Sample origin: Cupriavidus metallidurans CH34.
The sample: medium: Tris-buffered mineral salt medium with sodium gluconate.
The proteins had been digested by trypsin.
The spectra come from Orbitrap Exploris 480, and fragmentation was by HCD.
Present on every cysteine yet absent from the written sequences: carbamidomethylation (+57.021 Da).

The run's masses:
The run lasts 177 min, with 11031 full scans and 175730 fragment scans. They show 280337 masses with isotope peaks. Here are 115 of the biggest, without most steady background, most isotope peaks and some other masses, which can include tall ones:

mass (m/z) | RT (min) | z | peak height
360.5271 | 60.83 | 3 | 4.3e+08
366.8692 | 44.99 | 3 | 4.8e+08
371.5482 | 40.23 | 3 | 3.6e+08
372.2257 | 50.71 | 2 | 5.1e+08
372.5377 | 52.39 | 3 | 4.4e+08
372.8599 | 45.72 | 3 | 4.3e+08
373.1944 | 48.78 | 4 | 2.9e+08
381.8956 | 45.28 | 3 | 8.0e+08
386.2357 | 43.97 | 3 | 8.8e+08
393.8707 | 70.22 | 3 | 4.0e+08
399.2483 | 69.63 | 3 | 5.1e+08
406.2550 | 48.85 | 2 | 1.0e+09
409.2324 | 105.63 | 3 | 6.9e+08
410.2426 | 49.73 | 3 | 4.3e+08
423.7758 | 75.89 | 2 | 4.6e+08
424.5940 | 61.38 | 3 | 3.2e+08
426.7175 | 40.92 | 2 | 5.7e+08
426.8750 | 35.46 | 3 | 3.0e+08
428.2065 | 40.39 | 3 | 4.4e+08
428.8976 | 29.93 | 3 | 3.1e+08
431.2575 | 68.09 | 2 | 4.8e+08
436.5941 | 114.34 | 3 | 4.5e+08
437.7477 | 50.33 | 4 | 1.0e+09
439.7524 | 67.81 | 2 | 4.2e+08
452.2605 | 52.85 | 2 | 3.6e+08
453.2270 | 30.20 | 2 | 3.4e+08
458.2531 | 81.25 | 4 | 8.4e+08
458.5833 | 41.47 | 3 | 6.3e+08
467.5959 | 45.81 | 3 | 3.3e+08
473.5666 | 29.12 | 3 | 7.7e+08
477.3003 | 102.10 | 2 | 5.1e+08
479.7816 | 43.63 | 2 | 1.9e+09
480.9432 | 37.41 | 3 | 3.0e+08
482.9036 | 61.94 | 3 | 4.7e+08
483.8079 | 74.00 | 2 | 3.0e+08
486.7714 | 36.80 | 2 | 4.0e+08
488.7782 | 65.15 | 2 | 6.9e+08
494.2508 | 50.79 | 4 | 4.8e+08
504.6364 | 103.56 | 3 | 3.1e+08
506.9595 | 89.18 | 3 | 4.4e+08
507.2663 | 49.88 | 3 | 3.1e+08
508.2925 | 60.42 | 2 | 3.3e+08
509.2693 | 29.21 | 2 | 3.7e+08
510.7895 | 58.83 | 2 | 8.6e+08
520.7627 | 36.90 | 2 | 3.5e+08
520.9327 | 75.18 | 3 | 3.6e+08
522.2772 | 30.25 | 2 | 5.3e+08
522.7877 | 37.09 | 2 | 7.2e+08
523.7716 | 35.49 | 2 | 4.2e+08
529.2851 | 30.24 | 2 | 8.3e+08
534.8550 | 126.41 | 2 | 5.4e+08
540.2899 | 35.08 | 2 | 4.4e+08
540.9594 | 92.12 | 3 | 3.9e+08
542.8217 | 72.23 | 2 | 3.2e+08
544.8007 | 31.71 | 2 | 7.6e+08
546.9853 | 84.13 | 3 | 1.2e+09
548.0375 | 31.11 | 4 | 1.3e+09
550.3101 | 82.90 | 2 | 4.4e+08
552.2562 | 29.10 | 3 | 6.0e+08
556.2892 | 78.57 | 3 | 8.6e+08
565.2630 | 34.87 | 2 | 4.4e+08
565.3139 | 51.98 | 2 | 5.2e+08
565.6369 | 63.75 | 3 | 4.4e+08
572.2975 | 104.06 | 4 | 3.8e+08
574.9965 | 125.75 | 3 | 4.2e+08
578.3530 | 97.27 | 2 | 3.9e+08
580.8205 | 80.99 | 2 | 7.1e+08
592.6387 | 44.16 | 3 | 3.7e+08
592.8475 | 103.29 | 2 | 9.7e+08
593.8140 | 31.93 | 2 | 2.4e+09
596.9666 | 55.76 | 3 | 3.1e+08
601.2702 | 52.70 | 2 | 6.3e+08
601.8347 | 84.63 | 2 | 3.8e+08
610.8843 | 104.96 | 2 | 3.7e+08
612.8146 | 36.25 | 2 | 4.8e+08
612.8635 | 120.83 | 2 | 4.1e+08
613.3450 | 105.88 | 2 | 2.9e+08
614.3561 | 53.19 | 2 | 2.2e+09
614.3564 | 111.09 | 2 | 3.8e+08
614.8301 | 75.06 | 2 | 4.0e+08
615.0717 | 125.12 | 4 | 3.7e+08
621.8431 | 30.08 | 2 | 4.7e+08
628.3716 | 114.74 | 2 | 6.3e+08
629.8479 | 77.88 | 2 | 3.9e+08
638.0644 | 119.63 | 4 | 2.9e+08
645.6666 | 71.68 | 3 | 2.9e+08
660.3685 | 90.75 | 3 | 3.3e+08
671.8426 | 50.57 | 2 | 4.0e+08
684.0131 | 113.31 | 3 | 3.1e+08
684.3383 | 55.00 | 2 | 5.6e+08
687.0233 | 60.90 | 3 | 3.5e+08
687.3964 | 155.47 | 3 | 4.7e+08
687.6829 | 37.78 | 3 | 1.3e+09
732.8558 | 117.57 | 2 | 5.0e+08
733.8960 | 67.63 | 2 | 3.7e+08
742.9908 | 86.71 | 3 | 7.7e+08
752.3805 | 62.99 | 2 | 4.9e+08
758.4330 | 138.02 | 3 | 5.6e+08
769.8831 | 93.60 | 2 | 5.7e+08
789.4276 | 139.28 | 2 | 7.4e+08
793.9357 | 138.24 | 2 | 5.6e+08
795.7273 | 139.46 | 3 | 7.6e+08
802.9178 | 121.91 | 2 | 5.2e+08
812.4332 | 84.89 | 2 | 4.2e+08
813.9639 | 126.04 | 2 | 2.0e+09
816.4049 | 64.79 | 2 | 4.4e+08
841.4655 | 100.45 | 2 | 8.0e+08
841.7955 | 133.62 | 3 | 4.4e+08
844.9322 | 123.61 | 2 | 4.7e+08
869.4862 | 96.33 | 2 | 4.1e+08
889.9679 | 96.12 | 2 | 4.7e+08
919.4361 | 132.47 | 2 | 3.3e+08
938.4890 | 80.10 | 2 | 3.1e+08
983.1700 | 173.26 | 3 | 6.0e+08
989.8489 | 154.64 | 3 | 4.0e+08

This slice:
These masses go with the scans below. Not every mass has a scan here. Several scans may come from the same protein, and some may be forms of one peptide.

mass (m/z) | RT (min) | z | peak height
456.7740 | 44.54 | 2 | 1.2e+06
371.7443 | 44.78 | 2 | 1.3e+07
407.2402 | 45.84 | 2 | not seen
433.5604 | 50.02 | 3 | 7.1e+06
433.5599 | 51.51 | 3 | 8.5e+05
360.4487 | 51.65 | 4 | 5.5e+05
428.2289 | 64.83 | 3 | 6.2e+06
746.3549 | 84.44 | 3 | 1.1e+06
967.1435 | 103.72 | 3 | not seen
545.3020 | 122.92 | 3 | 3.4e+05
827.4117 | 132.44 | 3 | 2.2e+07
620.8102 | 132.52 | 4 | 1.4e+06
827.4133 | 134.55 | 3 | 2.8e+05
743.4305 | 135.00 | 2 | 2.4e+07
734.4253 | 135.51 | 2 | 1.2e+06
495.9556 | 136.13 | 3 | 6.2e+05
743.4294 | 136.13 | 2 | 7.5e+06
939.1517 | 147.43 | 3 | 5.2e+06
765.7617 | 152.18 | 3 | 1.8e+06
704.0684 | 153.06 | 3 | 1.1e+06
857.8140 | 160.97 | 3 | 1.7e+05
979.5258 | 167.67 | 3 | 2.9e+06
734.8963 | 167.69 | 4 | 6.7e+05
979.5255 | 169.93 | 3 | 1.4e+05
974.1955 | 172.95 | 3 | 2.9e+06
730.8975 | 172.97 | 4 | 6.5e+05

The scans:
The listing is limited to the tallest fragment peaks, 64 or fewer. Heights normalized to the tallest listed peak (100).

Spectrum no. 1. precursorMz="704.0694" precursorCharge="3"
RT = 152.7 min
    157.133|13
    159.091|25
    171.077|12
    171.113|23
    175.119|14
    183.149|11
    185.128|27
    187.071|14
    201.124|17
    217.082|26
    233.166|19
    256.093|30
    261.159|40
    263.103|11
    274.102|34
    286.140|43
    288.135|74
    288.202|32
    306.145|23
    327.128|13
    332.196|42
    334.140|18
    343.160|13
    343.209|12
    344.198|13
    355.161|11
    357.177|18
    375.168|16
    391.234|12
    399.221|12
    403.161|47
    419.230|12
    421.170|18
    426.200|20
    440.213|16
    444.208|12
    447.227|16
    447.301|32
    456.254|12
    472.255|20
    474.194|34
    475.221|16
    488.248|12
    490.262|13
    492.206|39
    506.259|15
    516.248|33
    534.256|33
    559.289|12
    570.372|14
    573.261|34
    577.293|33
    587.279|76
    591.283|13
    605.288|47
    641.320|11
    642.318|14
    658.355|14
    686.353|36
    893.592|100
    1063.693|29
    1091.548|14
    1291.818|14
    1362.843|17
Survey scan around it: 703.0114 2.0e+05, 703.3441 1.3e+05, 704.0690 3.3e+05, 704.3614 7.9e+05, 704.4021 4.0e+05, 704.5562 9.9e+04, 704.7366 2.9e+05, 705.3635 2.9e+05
Call: TDFDAVVADLGLPLIVKPAR (90%)
Ion assignments: 175.119 y1, 343.209 y3, 570.372 y5, 893.592 y8, 447.301 y8²⁺, 1063.693 y10, 1291.818 y12, 1362.843 y13, 217.082 b2

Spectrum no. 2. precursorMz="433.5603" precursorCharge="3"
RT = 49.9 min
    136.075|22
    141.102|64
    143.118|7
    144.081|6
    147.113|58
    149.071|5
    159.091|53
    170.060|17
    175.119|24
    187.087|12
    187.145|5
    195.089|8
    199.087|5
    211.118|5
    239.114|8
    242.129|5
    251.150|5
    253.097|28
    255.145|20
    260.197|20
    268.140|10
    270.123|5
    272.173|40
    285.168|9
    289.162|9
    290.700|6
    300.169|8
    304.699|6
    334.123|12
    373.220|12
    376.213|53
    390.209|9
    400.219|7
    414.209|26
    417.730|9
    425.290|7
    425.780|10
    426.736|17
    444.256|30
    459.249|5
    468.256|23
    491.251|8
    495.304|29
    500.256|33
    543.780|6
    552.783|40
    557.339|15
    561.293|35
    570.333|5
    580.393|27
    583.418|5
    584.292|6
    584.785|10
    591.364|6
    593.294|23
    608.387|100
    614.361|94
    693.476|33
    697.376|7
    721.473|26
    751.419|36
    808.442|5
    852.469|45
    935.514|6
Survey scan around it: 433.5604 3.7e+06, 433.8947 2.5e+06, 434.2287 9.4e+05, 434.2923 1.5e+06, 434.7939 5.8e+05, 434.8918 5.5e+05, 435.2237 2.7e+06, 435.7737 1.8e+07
Call: LWM(+15.99)THGLATPR (99%)
Ion assignments: 175.119 y1, 272.173 y2, 373.220 y3, 444.256 y4, 557.339 y5, 614.361 y6, 751.419 y7, 376.213 y7²⁺, 852.469 y8, 426.736 y8²⁺, 500.256 y9²⁺, 593.294 y10²⁺, 300.169 b2, 255.145 y2-NH3, 417.730 y8-H2O²⁺, 468.256 y9-CH4SO²⁺, 491.251 y9-H2O²⁺, 561.293 y10-CH4SO²⁺, 584.292 y10-H2O²⁺, 584.785 y10-NH3²⁺, 195.089 internal-HG, 211.118 internal-TH-CO, 239.114 internal-TH, 334.123 internal-WM(+15.99), 159.091 imm W

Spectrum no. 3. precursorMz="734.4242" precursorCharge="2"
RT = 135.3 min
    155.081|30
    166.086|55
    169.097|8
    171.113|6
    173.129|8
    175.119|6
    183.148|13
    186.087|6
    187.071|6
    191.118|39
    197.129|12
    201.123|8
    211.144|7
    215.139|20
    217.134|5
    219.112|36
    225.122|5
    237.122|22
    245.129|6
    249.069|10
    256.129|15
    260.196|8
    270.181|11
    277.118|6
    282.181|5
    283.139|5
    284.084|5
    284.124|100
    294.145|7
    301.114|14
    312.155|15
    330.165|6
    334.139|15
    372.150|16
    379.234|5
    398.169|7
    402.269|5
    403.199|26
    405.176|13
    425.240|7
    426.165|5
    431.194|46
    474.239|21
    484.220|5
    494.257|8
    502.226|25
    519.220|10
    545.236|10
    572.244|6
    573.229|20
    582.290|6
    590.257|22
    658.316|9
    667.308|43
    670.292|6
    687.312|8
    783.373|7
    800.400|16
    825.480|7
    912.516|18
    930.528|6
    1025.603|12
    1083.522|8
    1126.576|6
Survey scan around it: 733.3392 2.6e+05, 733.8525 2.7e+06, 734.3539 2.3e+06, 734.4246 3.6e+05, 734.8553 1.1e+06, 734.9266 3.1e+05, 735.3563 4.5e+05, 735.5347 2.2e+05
Call: EISLLSGN(-17.03)GVLAALK (35%)
Ion assignments: 260.196 y2, 402.269 y4, 825.480 y9, 912.516 y10, 1025.603 y11, 330.165 b3, 225.122 b2-H2O, 312.155 b3-H2O, 425.240 b4-H2O, 215.139 a2

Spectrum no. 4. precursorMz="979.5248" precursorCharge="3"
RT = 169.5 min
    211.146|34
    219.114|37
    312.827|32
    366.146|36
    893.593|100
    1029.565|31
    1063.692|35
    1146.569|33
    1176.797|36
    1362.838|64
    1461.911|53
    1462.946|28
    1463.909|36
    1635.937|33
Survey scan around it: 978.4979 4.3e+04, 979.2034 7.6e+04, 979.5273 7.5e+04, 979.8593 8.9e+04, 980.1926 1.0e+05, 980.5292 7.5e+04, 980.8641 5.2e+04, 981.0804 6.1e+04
Relative to scan 1, the neutral mass is about 826.37 Da heavier. Recurring here: that scan's y8, y10 and y13.
Call: FAM(+15.99)LYANTDFDAVVADLGLPLIVKPAR (90%)
Ion assignments: 893.593 y8, 1063.692 y10, 1176.797 y11, 1362.838 y13, 1461.911 y14, 219.114 b2, 366.146 b3, 211.146 internal-LP

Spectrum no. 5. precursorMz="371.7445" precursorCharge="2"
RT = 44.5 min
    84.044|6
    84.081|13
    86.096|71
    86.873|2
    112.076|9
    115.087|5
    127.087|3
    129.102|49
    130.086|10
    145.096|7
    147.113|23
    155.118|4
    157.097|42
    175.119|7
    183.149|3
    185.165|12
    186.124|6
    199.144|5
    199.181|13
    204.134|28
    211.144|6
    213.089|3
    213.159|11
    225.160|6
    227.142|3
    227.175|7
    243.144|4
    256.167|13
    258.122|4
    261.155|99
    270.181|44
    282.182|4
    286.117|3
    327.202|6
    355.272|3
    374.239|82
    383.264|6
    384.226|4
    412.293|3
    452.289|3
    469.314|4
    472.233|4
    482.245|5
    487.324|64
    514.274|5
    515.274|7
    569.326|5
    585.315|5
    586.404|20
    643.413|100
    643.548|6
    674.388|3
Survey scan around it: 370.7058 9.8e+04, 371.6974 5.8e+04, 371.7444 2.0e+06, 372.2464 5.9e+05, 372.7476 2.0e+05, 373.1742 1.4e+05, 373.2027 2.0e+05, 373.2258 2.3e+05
Call: VGVLLGGK (99%)
Ion assignments: 147.113 y1, 204.134 y2, 261.155 y3, 374.239 y4, 487.324 y5, 643.413 y7, 157.097 b2, 256.167 b3, 130.086 y1-NH3, 186.124 y2-H2O, 243.144 y3-H2O, 129.102 a2, 185.165 internal-VL-CO, 199.181 internal-LL-CO, 213.159 internal-VL, 227.175 internal-LL, 270.181 internal-GVL, 383.264 internal-GVLL, 84.081 imm K-NH3, 86.096 imm L/I

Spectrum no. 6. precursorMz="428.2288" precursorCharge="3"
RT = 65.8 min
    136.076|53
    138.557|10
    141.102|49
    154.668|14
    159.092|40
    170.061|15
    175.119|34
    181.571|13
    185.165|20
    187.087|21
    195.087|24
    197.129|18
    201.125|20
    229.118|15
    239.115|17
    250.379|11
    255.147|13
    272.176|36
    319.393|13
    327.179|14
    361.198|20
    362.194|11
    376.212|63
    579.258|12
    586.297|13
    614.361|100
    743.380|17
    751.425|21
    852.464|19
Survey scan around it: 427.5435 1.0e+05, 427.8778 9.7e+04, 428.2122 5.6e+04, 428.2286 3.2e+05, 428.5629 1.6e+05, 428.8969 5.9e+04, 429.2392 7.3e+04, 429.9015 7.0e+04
Compared with scan 2, the neutral mass is about 15.99 Da lighter. The peaks in common include that scan's y1, y2, y6, y7, y7²⁺ and y8.
Call: LWMTHGLATPR (99%)
Ion assignments: 175.119 y1, 272.176 y2, 614.361 y6, 751.425 y7, 376.212 y7²⁺, 852.464 y8, 255.147 y2-NH3, 195.087 internal-HG, 239.115 internal-TH, 159.092 imm W

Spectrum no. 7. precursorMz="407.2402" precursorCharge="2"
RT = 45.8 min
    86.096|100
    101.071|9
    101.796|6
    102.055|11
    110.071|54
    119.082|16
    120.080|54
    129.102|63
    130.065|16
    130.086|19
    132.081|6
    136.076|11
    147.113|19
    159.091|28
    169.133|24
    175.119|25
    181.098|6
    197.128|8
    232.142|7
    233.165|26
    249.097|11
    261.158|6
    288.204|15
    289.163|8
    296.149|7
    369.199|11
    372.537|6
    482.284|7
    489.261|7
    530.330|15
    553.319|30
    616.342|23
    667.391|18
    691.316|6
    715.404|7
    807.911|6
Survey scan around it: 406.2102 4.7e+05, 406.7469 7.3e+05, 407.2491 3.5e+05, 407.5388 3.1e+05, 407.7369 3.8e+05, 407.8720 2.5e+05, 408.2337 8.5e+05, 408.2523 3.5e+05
Call: FIALHGR (98%)
Ion assignments: 175.119 y1, 232.142 y2, 369.199 y3, 482.284 y4, 553.319 y5, 261.158 b2, 233.165 a2, 86.096 imm L/I, 110.071 imm H, 120.080 imm F

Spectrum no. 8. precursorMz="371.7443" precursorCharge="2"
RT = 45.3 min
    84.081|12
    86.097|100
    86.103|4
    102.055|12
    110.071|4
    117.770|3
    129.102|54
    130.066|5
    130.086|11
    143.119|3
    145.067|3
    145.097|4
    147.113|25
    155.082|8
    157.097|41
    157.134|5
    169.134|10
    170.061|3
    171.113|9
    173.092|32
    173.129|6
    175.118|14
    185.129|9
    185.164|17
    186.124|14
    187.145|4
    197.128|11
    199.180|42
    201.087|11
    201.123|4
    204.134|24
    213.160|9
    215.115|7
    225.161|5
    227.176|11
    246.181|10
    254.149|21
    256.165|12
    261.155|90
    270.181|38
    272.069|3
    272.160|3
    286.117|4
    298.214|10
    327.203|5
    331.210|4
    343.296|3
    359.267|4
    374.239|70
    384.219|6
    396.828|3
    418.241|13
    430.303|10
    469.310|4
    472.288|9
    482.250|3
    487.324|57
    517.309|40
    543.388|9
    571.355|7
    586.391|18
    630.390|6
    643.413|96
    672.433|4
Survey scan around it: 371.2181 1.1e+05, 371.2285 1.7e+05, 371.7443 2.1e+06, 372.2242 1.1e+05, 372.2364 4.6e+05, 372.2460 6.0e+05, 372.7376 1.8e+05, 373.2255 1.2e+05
The same precursor as scan 5. Recurring here: that scan's b2, b3, y1, y2, y3, y4, y5 and y7.
Call: VGVLLGGK (99%)
Ion assignments: 147.113 y1, 204.134 y2, 261.155 y3, 374.239 y4, 487.324 y5, 586.391 y6, 643.413 y7, 157.097 b2, 256.165 b3, 130.086 y1-NH3, 186.124 y2-H2O, 129.102 a2, 143.119 internal-LG-CO, 171.113 internal-LG, 185.164 internal-VL-CO, 199.180 internal-LL-CO, 213.160 internal-VL, 227.176 internal-LL, 270.181 internal-GVL, 84.081 imm K-NH3, 86.097 imm L/I

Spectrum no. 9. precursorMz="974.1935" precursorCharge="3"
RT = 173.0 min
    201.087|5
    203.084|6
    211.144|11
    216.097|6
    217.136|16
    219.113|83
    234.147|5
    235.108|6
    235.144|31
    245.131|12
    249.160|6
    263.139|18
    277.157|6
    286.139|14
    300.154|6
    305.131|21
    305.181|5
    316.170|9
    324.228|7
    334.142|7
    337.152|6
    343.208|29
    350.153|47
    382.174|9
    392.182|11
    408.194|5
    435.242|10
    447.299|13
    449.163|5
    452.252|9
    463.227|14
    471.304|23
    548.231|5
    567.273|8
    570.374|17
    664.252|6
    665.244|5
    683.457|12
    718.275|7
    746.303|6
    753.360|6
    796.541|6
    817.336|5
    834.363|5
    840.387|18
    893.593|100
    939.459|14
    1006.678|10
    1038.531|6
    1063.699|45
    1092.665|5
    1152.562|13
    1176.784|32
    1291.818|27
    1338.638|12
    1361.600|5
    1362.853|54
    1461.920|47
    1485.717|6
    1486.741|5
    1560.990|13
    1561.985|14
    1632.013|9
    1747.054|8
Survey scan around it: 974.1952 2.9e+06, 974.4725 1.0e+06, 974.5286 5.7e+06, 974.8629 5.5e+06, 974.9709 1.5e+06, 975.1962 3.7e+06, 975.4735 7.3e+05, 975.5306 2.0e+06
Compared with scan 4, the neutral mass is about 15.99 Da lighter. The peaks in common include that scan's b2, y8, y10, y11, y13 and y14. Moved by the same mass: that scan's b3 to 350.153.
Call: FAMLYANTDFDAVVADLGLPLIVKPAR (99%)
Ion assignments: 343.208 y3, 471.304 y4, 570.374 y5, 683.457 y6, 796.541 y7, 893.593 y8, 447.299 y8²⁺, 1006.678 y9, 1063.699 y10, 1176.784 y11, 1291.818 y12, 1362.853 y13, 1461.920 y14, 1560.990 y15, 1632.013 y16, 1747.054 y17, 219.113 b2, 350.153 b3, 203.084 internal-AM, 211.144 internal-LP, 216.097 internal-NT, 217.136 internal-ML-CO, 235.108 internal-YA, 245.131 internal-ML, 249.160 internal-LY-CO, 277.157 internal-LY, 286.139 internal-DAV, 300.154 internal-ADL, 316.170 internal-AML, 324.228 internal-LPL, 334.142 internal-FDA, 408.194 internal-MLY, 1561.985 y15 iso1
Likely interfering peptide: YVEAFWNVVSWDFASK (2+, m/z 974.47): 234.147 y2, 263.139 b2, 305.181 y3, 392.182 b3, 452.252 y4, 753.360 y6, 840.387 y7, 939.459 y8, 1038.531 y9, 1152.562 y10, 1485.717 y12

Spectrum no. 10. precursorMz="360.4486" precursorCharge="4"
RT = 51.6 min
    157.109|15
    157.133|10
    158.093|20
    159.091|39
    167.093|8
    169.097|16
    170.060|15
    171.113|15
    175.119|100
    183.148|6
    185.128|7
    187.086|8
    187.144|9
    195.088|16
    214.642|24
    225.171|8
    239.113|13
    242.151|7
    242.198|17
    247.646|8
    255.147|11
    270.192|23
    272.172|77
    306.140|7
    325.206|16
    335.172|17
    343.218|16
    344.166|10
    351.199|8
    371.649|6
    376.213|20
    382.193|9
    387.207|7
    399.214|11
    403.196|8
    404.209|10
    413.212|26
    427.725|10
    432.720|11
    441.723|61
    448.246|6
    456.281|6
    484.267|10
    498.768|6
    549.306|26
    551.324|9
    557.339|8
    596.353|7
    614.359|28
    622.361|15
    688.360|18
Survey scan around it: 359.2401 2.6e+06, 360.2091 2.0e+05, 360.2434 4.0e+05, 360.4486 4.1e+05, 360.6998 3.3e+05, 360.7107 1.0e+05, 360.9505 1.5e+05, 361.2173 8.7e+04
Against scan 6, the neutral mass is about 156.10 Da heavier. The peaks in common include that scan's y1, y2, y6 and y7²⁺.
Call: RLWMTHGLATPR (99%)
Ion assignments: 175.119 y1, 272.172 y2, 557.339 y5, 614.359 y6, 376.213 y7²⁺, 270.192 b2, 688.360 b5, 413.212 b6²⁺, 441.723 b7²⁺, 157.109 y1-H2O, 158.093 y1-NH3, 255.147 y2-NH3, 596.353 y6-H2O, 404.209 b6-H2O²⁺, 432.720 b7-H2O²⁺, 242.198 a2, 157.133 internal-LA-CO, 167.093 internal-HG-CO, 171.113 internal-GL, 185.128 internal-LA, 195.088 internal-HG, 239.113 internal-TH, 242.151 internal-GLA, 159.091 imm W

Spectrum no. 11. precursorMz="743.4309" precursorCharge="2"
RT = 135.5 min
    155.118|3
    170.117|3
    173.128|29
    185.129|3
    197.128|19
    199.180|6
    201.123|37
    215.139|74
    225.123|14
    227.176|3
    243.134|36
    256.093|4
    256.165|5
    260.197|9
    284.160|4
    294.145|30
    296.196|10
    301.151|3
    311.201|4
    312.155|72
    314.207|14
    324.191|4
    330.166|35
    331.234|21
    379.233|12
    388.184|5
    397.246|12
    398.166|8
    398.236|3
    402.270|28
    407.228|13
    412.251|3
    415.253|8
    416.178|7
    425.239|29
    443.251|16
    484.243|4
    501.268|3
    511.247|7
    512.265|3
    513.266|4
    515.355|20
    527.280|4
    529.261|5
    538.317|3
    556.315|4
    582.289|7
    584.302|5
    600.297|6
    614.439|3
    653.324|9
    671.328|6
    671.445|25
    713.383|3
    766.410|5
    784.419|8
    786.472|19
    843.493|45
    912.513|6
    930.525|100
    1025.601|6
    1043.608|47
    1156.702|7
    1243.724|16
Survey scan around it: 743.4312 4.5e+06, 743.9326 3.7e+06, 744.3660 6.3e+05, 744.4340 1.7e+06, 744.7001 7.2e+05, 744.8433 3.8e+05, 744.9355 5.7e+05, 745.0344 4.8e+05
Call: EISLLSGN(+0.98)GVLAALK (99%)
Ion assignments: 260.197 y2, 331.234 y3, 402.270 y4, 515.355 y5, 671.445 y7, 786.472 y8, 843.493 y9, 930.525 y10, 1043.608 y11, 1156.702 y12, 1243.724 y13, 243.134 b2, 330.166 b3, 443.251 b4, 314.207 y3-NH3, 912.513 y10-H2O, 1025.601 y11-H2O, 225.123 b2-H2O, 312.155 b3-H2O, 425.239 b4-H2O, 215.139 a2, 415.253 a4, 173.128 internal-IS-CO, 185.129 internal-LA, 199.180 internal-LL-CO, 201.123 internal-IS, 227.176 internal-LL, 256.165 internal-LAA

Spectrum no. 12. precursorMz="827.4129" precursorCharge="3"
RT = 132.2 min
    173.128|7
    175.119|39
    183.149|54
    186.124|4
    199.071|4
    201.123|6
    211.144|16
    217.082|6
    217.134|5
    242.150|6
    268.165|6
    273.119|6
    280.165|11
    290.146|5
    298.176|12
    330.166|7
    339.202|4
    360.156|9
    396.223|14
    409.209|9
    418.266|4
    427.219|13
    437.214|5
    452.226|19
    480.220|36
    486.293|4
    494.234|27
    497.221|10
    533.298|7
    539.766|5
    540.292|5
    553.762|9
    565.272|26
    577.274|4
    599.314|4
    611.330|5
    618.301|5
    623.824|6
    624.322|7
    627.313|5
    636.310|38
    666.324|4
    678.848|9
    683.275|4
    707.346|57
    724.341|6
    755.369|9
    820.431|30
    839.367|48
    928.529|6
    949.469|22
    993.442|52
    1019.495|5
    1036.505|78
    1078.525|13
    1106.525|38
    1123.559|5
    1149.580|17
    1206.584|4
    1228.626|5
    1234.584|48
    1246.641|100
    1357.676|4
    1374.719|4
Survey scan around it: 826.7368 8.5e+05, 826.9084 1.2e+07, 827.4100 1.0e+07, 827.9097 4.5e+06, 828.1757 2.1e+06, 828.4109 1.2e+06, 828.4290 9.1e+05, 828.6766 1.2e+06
Call: GVDAHPFDPGLQPISELAAAGFDR (99%)
Ion assignments: 175.119 y1, 290.146 y2, 437.214 y3, 494.234 y4, 565.272 y5, 636.310 y6, 707.346 y7, 820.431 y8, 949.469 y9, 1036.505 y10, 1149.580 y11, 1246.641 y12, 623.824 y12²⁺, 480.220 b5, 577.274 b6, 724.341 b7, 839.367 b8, 993.442 b10, 497.221 b10²⁺, 1106.525 b11, 553.762 b11²⁺, 1234.584 b12, 666.324 b13²⁺, 273.119 y2-NH3, 618.301 y6-H2O, 1228.626 y12-H2O, 1357.676 y13-NH3, 678.848 y13-H2O²⁺, 452.226 a5, 1078.525 a11, 1206.584 a12, 173.128 internal-IS-CO, 183.149 internal-PI-CO, 199.071 internal-SE-H2O, 201.123 internal-IS, 211.144 internal-PI, 217.082 internal-SE, 242.150 internal-LQ, 268.165 internal-PGL, 280.165 internal-PIS-H2O, 298.176 internal-PIS, 330.166 internal-ISE, 339.202 internal-LQP, 360.156 internal-PFD, 396.223 internal-PGLQ, 427.219 internal-PISE, 627.313 internal-PFDPGL, 624.322 y12²⁺ iso1

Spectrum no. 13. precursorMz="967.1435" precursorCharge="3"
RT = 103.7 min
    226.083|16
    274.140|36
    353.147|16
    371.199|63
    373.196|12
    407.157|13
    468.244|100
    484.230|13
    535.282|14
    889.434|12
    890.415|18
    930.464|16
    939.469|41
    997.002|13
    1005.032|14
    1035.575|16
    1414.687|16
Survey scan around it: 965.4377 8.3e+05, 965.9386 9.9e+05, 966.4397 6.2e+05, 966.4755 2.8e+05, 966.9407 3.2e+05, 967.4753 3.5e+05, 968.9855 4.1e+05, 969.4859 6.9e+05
Call: not identified

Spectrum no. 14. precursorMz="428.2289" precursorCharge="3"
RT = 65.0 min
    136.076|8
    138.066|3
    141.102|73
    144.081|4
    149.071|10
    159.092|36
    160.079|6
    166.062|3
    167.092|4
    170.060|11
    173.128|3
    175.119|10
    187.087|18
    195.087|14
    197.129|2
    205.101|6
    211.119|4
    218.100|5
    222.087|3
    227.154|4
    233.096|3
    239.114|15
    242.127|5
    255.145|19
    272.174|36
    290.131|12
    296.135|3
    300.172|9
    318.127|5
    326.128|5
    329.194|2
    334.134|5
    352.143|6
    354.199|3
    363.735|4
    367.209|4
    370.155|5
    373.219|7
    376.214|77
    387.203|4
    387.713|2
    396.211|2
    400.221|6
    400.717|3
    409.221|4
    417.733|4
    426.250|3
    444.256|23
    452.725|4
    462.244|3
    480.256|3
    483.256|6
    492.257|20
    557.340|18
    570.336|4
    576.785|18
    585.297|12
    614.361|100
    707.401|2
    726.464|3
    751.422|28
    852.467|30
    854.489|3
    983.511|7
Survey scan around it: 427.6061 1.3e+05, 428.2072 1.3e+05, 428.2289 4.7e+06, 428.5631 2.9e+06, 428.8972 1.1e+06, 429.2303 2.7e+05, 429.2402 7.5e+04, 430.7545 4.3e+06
Same precursor as scan 6. The peaks in common include that scan's y1, y2, y6, y7, y7²⁺ and y8.
Call: LWMTHGLATPR (99%)
Ion assignments: 175.119 y1, 272.174 y2, 373.219 y3, 444.256 y4, 557.340 y5, 614.361 y6, 751.422 y7, 376.214 y7²⁺, 852.467 y8, 983.511 y9, 492.257 y9²⁺, 585.297 y10²⁺, 300.172 b2, 255.145 y2-NH3, 426.250 y4-H2O, 367.209 y7-H2O²⁺, 417.733 y8-H2O²⁺, 483.256 y9-H2O²⁺, 576.785 y10-NH3²⁺, 167.092 internal-HG-CO, 195.087 internal-HG, 205.101 internal-MT-CO, 211.119 internal-TH-CO, 233.096 internal-MT, 239.114 internal-TH, 290.131 internal-WM-CO, 296.135 internal-THG, 318.127 internal-WM, 352.143 internal-MTH-H2O, 370.155 internal-MTH, 409.221 internal-THGL, 159.092 imm W

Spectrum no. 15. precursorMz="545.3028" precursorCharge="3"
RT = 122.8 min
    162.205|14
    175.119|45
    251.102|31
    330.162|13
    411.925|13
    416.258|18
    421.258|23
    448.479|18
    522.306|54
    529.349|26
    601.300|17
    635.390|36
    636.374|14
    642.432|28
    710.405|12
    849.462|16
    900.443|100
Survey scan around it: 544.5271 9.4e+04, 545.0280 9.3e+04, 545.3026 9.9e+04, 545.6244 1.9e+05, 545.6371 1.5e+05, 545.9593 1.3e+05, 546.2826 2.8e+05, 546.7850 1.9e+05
Call: LTDRDIADVLTFVR (99%)
Ion assignments: 175.119 y1, 421.258 y3, 522.306 y4, 635.390 y5, 330.162 b3, 601.300 b5, 900.443 b8

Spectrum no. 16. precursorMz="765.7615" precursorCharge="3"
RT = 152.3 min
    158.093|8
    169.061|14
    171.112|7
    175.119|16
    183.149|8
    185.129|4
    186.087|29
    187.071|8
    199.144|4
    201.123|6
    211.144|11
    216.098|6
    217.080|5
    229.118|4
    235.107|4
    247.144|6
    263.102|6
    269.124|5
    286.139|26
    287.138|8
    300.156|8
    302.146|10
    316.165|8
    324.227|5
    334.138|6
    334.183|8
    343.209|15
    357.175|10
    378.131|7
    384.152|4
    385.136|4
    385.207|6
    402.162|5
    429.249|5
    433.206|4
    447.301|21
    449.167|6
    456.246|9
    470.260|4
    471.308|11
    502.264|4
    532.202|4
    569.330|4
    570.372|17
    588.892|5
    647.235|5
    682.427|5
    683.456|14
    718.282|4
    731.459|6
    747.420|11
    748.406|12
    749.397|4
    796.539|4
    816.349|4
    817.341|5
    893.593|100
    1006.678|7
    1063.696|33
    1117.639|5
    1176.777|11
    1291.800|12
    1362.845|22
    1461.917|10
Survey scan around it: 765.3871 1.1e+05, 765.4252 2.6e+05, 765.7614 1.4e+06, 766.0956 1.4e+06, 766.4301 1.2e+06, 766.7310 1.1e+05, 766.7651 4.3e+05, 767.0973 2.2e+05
Compared with scan 1, this peptide measures about 185.08 Da heavier. The peaks in common include scan 1's y1, y3, y5, y8, y8²⁺, y10, y12 and y13. Shifted by that mass: scan 1's b2 to 402.162 (b4 here).
Call: ANTDFDAVVADLGLPLIVKPAR (99%)
Ion assignments: 175.119 y1, 343.209 y3, 471.308 y4, 570.372 y5, 683.456 y6, 796.539 y7, 893.593 y8, 447.301 y8²⁺, 1006.678 y9, 1063.696 y10, 1176.777 y11, 588.892 y11²⁺, 1291.800 y12, 1362.845 y13, 1461.917 y14, 731.459 y14²⁺, 186.087 b2, 287.138 b3, 402.162 b4, 169.061 b2-NH3, 269.124 b3-H2O, 384.152 b4-H2O, 385.136 b4-NH3, 532.202 b5-NH3, 647.235 b6-NH3, 816.349 b8-H2O, 817.341 b8-NH3, 158.093 a2, 171.112 internal-AV, 183.149 internal-LP-CO, 187.071 internal-DA, 199.144 internal-VV, 201.123 internal-DL-CO, 211.144 internal-LP, 216.098 internal-NT, 217.080 internal-TD, 229.118 internal-DL, 235.107 internal-DF-CO, 263.102 internal-DF, 286.139 internal-DAV, 300.156 internal-ADL, 324.227 internal-LPL, 334.138 internal-FDA, 357.175 internal-ADLG, 378.131 internal-DFD, 385.207 internal-DAVV, 433.206 internal-FDAV, 449.167 internal-DFDA

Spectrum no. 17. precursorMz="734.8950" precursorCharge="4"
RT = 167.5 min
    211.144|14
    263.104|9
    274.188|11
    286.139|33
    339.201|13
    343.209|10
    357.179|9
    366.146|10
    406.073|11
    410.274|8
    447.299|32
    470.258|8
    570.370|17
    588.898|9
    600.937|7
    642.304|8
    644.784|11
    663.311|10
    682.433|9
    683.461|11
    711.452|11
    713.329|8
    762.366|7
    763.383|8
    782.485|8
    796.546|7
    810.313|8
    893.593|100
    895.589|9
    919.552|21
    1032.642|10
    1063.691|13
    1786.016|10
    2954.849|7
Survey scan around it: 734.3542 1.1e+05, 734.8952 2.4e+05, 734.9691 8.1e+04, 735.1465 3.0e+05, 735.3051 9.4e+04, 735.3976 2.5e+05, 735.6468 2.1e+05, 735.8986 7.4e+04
The same neutral mass as scan 4, in a different charge state, but 2 min earlier. Recurring here: scan 4's b3, y8 and y10.
Call: FAM(+15.99)LYANTDFDAVVADLGLPLIVKPAR (90%)
Ion assignments: 343.209 y3, 570.370 y5, 683.461 y6, 796.546 y7, 893.593 y8, 447.299 y8²⁺, 1063.691 y10, 588.898 y11²⁺, 366.146 b3, 642.304 b5, 713.329 b6, 763.383 b7-CH4SO, 211.144 internal-LP, 263.104 internal-DF, 286.139 internal-DAV, 357.179 internal-ADLG

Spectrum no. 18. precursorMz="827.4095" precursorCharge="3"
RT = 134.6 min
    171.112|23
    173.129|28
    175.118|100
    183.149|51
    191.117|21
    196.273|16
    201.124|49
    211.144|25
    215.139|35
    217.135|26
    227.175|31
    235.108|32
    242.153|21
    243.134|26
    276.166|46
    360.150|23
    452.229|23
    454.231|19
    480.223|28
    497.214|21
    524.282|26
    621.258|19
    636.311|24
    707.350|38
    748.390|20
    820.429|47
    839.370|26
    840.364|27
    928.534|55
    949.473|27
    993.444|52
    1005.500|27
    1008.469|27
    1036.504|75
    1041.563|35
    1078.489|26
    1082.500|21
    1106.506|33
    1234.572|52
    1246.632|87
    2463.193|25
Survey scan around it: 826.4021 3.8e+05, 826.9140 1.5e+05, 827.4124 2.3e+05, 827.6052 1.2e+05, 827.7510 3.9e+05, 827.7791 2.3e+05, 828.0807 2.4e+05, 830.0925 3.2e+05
Same precursor as scan 12, but 2 min later. Shared peaks include that scan's b12, y1, y6, y7, y8, y9, y10 and y12.
Call: GVDAHPFDPGLQPISELAAAGFDR (90%)
Ion assignments: 175.118 y1, 636.311 y6, 707.350 y7, 820.429 y8, 949.473 y9, 1036.504 y10, 1246.632 y12, 480.223 b5, 839.370 b8, 993.444 b10, 1106.506 b11, 1234.572 b12, 171.112 internal-GL, 173.129 internal-IS-CO, 183.149 internal-PI-CO, 201.124 internal-IS, 211.144 internal-PI, 215.139 internal-EL-CO, 243.134 internal-EL, 497.214 internal-HPFD

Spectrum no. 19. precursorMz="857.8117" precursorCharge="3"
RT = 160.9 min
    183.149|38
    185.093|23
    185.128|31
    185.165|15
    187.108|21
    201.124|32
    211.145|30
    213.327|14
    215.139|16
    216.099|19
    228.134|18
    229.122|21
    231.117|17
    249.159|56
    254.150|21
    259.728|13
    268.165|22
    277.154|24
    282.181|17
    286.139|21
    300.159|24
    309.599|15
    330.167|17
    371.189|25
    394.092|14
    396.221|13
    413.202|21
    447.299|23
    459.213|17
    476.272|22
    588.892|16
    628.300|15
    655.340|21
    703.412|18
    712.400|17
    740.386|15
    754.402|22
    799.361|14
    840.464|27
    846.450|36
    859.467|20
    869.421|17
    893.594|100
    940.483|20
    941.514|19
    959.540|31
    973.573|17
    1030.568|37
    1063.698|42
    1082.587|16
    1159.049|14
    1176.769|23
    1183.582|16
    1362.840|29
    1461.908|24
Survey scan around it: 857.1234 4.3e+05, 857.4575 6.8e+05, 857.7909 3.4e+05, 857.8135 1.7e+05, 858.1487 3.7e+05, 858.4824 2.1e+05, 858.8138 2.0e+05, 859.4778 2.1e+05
Relative to scan 16, this peptide measures about 276.15 Da heavier. The peaks in common include that scan's y8, y8²⁺, y10, y11, y11²⁺, y13 and y14.
Call: LYANTDFDAVVADLGLPLIVKPAR (90%)
Ion assignments: 893.594 y8, 447.299 y8²⁺, 1063.698 y10, 1176.769 y11, 588.892 y11²⁺, 1362.840 y13, 1461.908 y14, 277.154 b2, 249.159 a2, 268.165 internal-GLP, 286.139 internal-DAV

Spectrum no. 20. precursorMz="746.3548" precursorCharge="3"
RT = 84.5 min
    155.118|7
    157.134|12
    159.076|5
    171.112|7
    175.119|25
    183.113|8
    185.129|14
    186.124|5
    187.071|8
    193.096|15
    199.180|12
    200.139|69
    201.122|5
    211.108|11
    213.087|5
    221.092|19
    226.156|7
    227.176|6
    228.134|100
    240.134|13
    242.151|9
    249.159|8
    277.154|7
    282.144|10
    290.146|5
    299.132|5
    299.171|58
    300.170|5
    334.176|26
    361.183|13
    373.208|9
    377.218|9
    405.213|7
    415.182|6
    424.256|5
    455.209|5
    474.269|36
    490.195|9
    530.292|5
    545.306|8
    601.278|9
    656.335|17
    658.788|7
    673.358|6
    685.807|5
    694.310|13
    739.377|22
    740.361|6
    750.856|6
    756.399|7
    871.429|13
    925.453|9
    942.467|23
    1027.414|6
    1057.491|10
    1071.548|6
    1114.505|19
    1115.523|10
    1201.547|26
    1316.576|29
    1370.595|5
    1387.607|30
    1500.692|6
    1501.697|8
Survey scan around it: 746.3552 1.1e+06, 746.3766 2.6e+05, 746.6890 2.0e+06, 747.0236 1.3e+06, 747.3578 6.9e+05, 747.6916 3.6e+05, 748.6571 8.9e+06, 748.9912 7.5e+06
Call: not identified

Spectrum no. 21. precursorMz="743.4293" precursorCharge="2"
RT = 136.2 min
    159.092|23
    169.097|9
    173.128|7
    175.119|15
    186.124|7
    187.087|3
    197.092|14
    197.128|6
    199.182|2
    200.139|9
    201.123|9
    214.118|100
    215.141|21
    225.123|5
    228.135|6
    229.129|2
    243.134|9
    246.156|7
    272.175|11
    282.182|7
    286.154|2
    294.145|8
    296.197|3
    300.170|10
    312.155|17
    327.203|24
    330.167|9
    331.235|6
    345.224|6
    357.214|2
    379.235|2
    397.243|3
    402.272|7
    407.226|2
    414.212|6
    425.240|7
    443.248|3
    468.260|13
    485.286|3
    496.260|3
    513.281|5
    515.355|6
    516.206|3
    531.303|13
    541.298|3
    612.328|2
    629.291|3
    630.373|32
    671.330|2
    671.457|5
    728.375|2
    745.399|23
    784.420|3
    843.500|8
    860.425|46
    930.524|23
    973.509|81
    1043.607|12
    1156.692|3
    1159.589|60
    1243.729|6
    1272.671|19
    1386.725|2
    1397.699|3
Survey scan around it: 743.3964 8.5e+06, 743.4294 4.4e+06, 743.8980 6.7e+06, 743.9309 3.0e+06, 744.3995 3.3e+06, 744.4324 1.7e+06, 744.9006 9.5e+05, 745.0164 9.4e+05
The same precursor as scan 11. The peaks in common include scan 11's y3, y4, y5, y9, y10, y11, y12 and y13.
Call: EISLLSGN(+0.98)GVLAALK (95%)
Ion assignments: 331.235 y3, 402.272 y4, 515.355 y5, 843.500 y9, 930.524 y10, 1043.607 y11, 1156.692 y12, 1243.729 y13, 243.134 b2, 330.167 b3, 443.248 b4, 225.123 b2-H2O, 312.155 b3-H2O, 425.240 b4-H2O, 215.141 a2

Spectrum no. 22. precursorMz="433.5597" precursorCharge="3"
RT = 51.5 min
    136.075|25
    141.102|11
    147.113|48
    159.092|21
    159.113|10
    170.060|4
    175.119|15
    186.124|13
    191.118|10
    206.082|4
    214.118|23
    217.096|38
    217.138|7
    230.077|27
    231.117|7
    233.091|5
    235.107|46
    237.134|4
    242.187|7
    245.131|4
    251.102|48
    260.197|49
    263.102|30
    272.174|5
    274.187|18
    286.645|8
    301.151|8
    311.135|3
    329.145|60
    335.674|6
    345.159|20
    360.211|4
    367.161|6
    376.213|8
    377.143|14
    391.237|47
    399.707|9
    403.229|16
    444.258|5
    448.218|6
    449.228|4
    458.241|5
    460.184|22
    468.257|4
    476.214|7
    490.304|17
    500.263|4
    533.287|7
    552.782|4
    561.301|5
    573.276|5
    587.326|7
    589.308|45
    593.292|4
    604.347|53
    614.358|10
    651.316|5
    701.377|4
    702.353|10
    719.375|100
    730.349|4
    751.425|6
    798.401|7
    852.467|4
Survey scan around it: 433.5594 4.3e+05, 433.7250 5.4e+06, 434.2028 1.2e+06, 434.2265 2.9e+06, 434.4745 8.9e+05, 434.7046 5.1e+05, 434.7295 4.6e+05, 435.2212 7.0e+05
The same precursor as scan 2, but 2 min later. Recurring here: scan 2's y2, y4, y6, y7, y7²⁺, y8, y9²⁺ and y10²⁺.
Call: LWM(+15.99)THGLATPR (90%)
Ion assignments: 175.119 y1, 272.174 y2, 444.258 y4, 614.358 y6, 751.425 y7, 376.213 y7²⁺, 852.467 y8, 500.263 y9²⁺, 593.292 y10²⁺, 214.118 y4-NH3²⁺, 468.257 y9-CH4SO²⁺, 159.092 imm W
Likely interfering peptide: FDNVMLK (2+, m/z 433.72): 147.113 y1, 260.197 y2, 263.102 b2, 377.143 b3, 391.237 y3, 476.214 b4, 490.304 y4, 604.347 y5, 719.375 y6

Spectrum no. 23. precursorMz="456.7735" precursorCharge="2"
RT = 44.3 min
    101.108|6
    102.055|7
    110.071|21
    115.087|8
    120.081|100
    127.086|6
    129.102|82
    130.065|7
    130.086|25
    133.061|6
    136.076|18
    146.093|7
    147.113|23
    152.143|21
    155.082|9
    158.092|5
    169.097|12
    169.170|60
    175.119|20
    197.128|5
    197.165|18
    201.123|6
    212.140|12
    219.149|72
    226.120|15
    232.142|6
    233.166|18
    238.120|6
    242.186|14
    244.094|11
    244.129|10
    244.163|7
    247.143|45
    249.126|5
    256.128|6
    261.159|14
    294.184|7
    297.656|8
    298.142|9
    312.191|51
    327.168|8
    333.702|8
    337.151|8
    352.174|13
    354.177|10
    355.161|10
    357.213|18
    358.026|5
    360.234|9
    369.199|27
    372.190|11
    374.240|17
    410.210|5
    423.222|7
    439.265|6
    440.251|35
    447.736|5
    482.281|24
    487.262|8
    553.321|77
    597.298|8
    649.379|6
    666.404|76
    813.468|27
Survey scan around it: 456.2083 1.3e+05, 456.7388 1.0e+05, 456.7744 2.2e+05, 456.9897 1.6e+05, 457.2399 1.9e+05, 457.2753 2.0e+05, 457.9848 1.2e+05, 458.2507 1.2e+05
Against scan 7, the neutral mass is about 99.07 Da heavier. Shared peaks include that scan's y1, y2, y3, y4 and y5. Moved by the same mass: scan 7's b2 to 360.234 (b3 here).
Call: VFIALHGR (99%)
Ion assignments: 175.119 y1, 232.142 y2, 369.199 y3, 482.281 y4, 553.321 y5, 666.404 y6, 333.702 y6²⁺, 813.468 y7, 247.143 b2, 360.234 b3, 158.092 y1-NH3, 352.174 y3-NH3, 649.379 y6-NH3, 219.149 a2, 233.166 internal-FI-CO, 261.159 internal-FI, 110.071 imm H, 120.081 imm F

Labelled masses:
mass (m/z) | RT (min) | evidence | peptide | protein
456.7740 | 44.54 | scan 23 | VFIALHGR | ddl
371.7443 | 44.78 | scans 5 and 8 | VGVLLGGK | ddl
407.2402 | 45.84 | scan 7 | FIALHGR | ddl
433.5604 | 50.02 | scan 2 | LWM(+15.99)THGLATPR | ddl
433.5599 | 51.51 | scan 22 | LWM(+15.99)THGLATPR | ddl
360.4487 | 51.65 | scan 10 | RLWMTHGLATPR | ddl
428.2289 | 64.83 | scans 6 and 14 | LWMTHGLATPR | ddl
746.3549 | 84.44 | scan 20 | no label | -
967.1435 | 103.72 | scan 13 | no label | -
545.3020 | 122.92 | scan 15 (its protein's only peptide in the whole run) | LTDRDIADVLTFVR | Gluconate 2-dehydrogenase cytochrome c subunit (GADH cytochrome c subunit) (GA 2-DH cytochrome c subunit) (Q1LKE7) (rests on one peptide)
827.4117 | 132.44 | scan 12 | GVDAHPFDPGLQPISELAAAGFDR | ddl
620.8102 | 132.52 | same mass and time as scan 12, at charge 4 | GVDAHPFDPGLQPISELAAAGFDR | ddl
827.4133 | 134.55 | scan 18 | GVDAHPFDPGLQPISELAAAGFDR | ddl
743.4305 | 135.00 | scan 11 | EISLLSGN(+0.98)GVLAALK | ddl
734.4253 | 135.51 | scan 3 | EISLLSGN(-17.03)GVLAALK (only a guess) | ddl, if the peptide is right
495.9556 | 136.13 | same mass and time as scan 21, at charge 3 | EISLLSGN(+0.98)GVLAALK | ddl
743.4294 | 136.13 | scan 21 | EISLLSGN(+0.98)GVLAALK | ddl
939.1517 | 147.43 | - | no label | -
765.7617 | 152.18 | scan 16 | ANTDFDAVVADLGLPLIVKPAR | ddl
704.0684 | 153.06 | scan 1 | TDFDAVVADLGLPLIVKPAR | ddl
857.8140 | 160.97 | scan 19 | LYANTDFDAVVADLGLPLIVKPAR | ddl
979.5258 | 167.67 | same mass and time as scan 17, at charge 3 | FAM(+15.99)LYANTDFDAVVADLGLPLIVKPAR | ddl
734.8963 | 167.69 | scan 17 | FAM(+15.99)LYANTDFDAVVADLGLPLIVKPAR | ddl
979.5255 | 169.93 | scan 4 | FAM(+15.99)LYANTDFDAVVADLGLPLIVKPAR | ddl
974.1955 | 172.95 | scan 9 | FAMLYANTDFDAVVADLGLPLIVKPAR | ddl
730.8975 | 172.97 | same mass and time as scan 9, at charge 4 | FAMLYANTDFDAVVADLGLPLIVKPAR | ddl

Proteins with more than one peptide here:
- Scans 1, 2, 4, 5, 6, 7, 8, 9, 10, 11, 12, 14, 16, 17, 18, 19, 21, 22 and 23: 11 peptides of D-alanine--D-alanine ligase (ddl, Q1LIM8). These scans cover residues 17-24, 29-43, 46-77 and 114-152 of its 327 residues. Scan 3 may belong here too.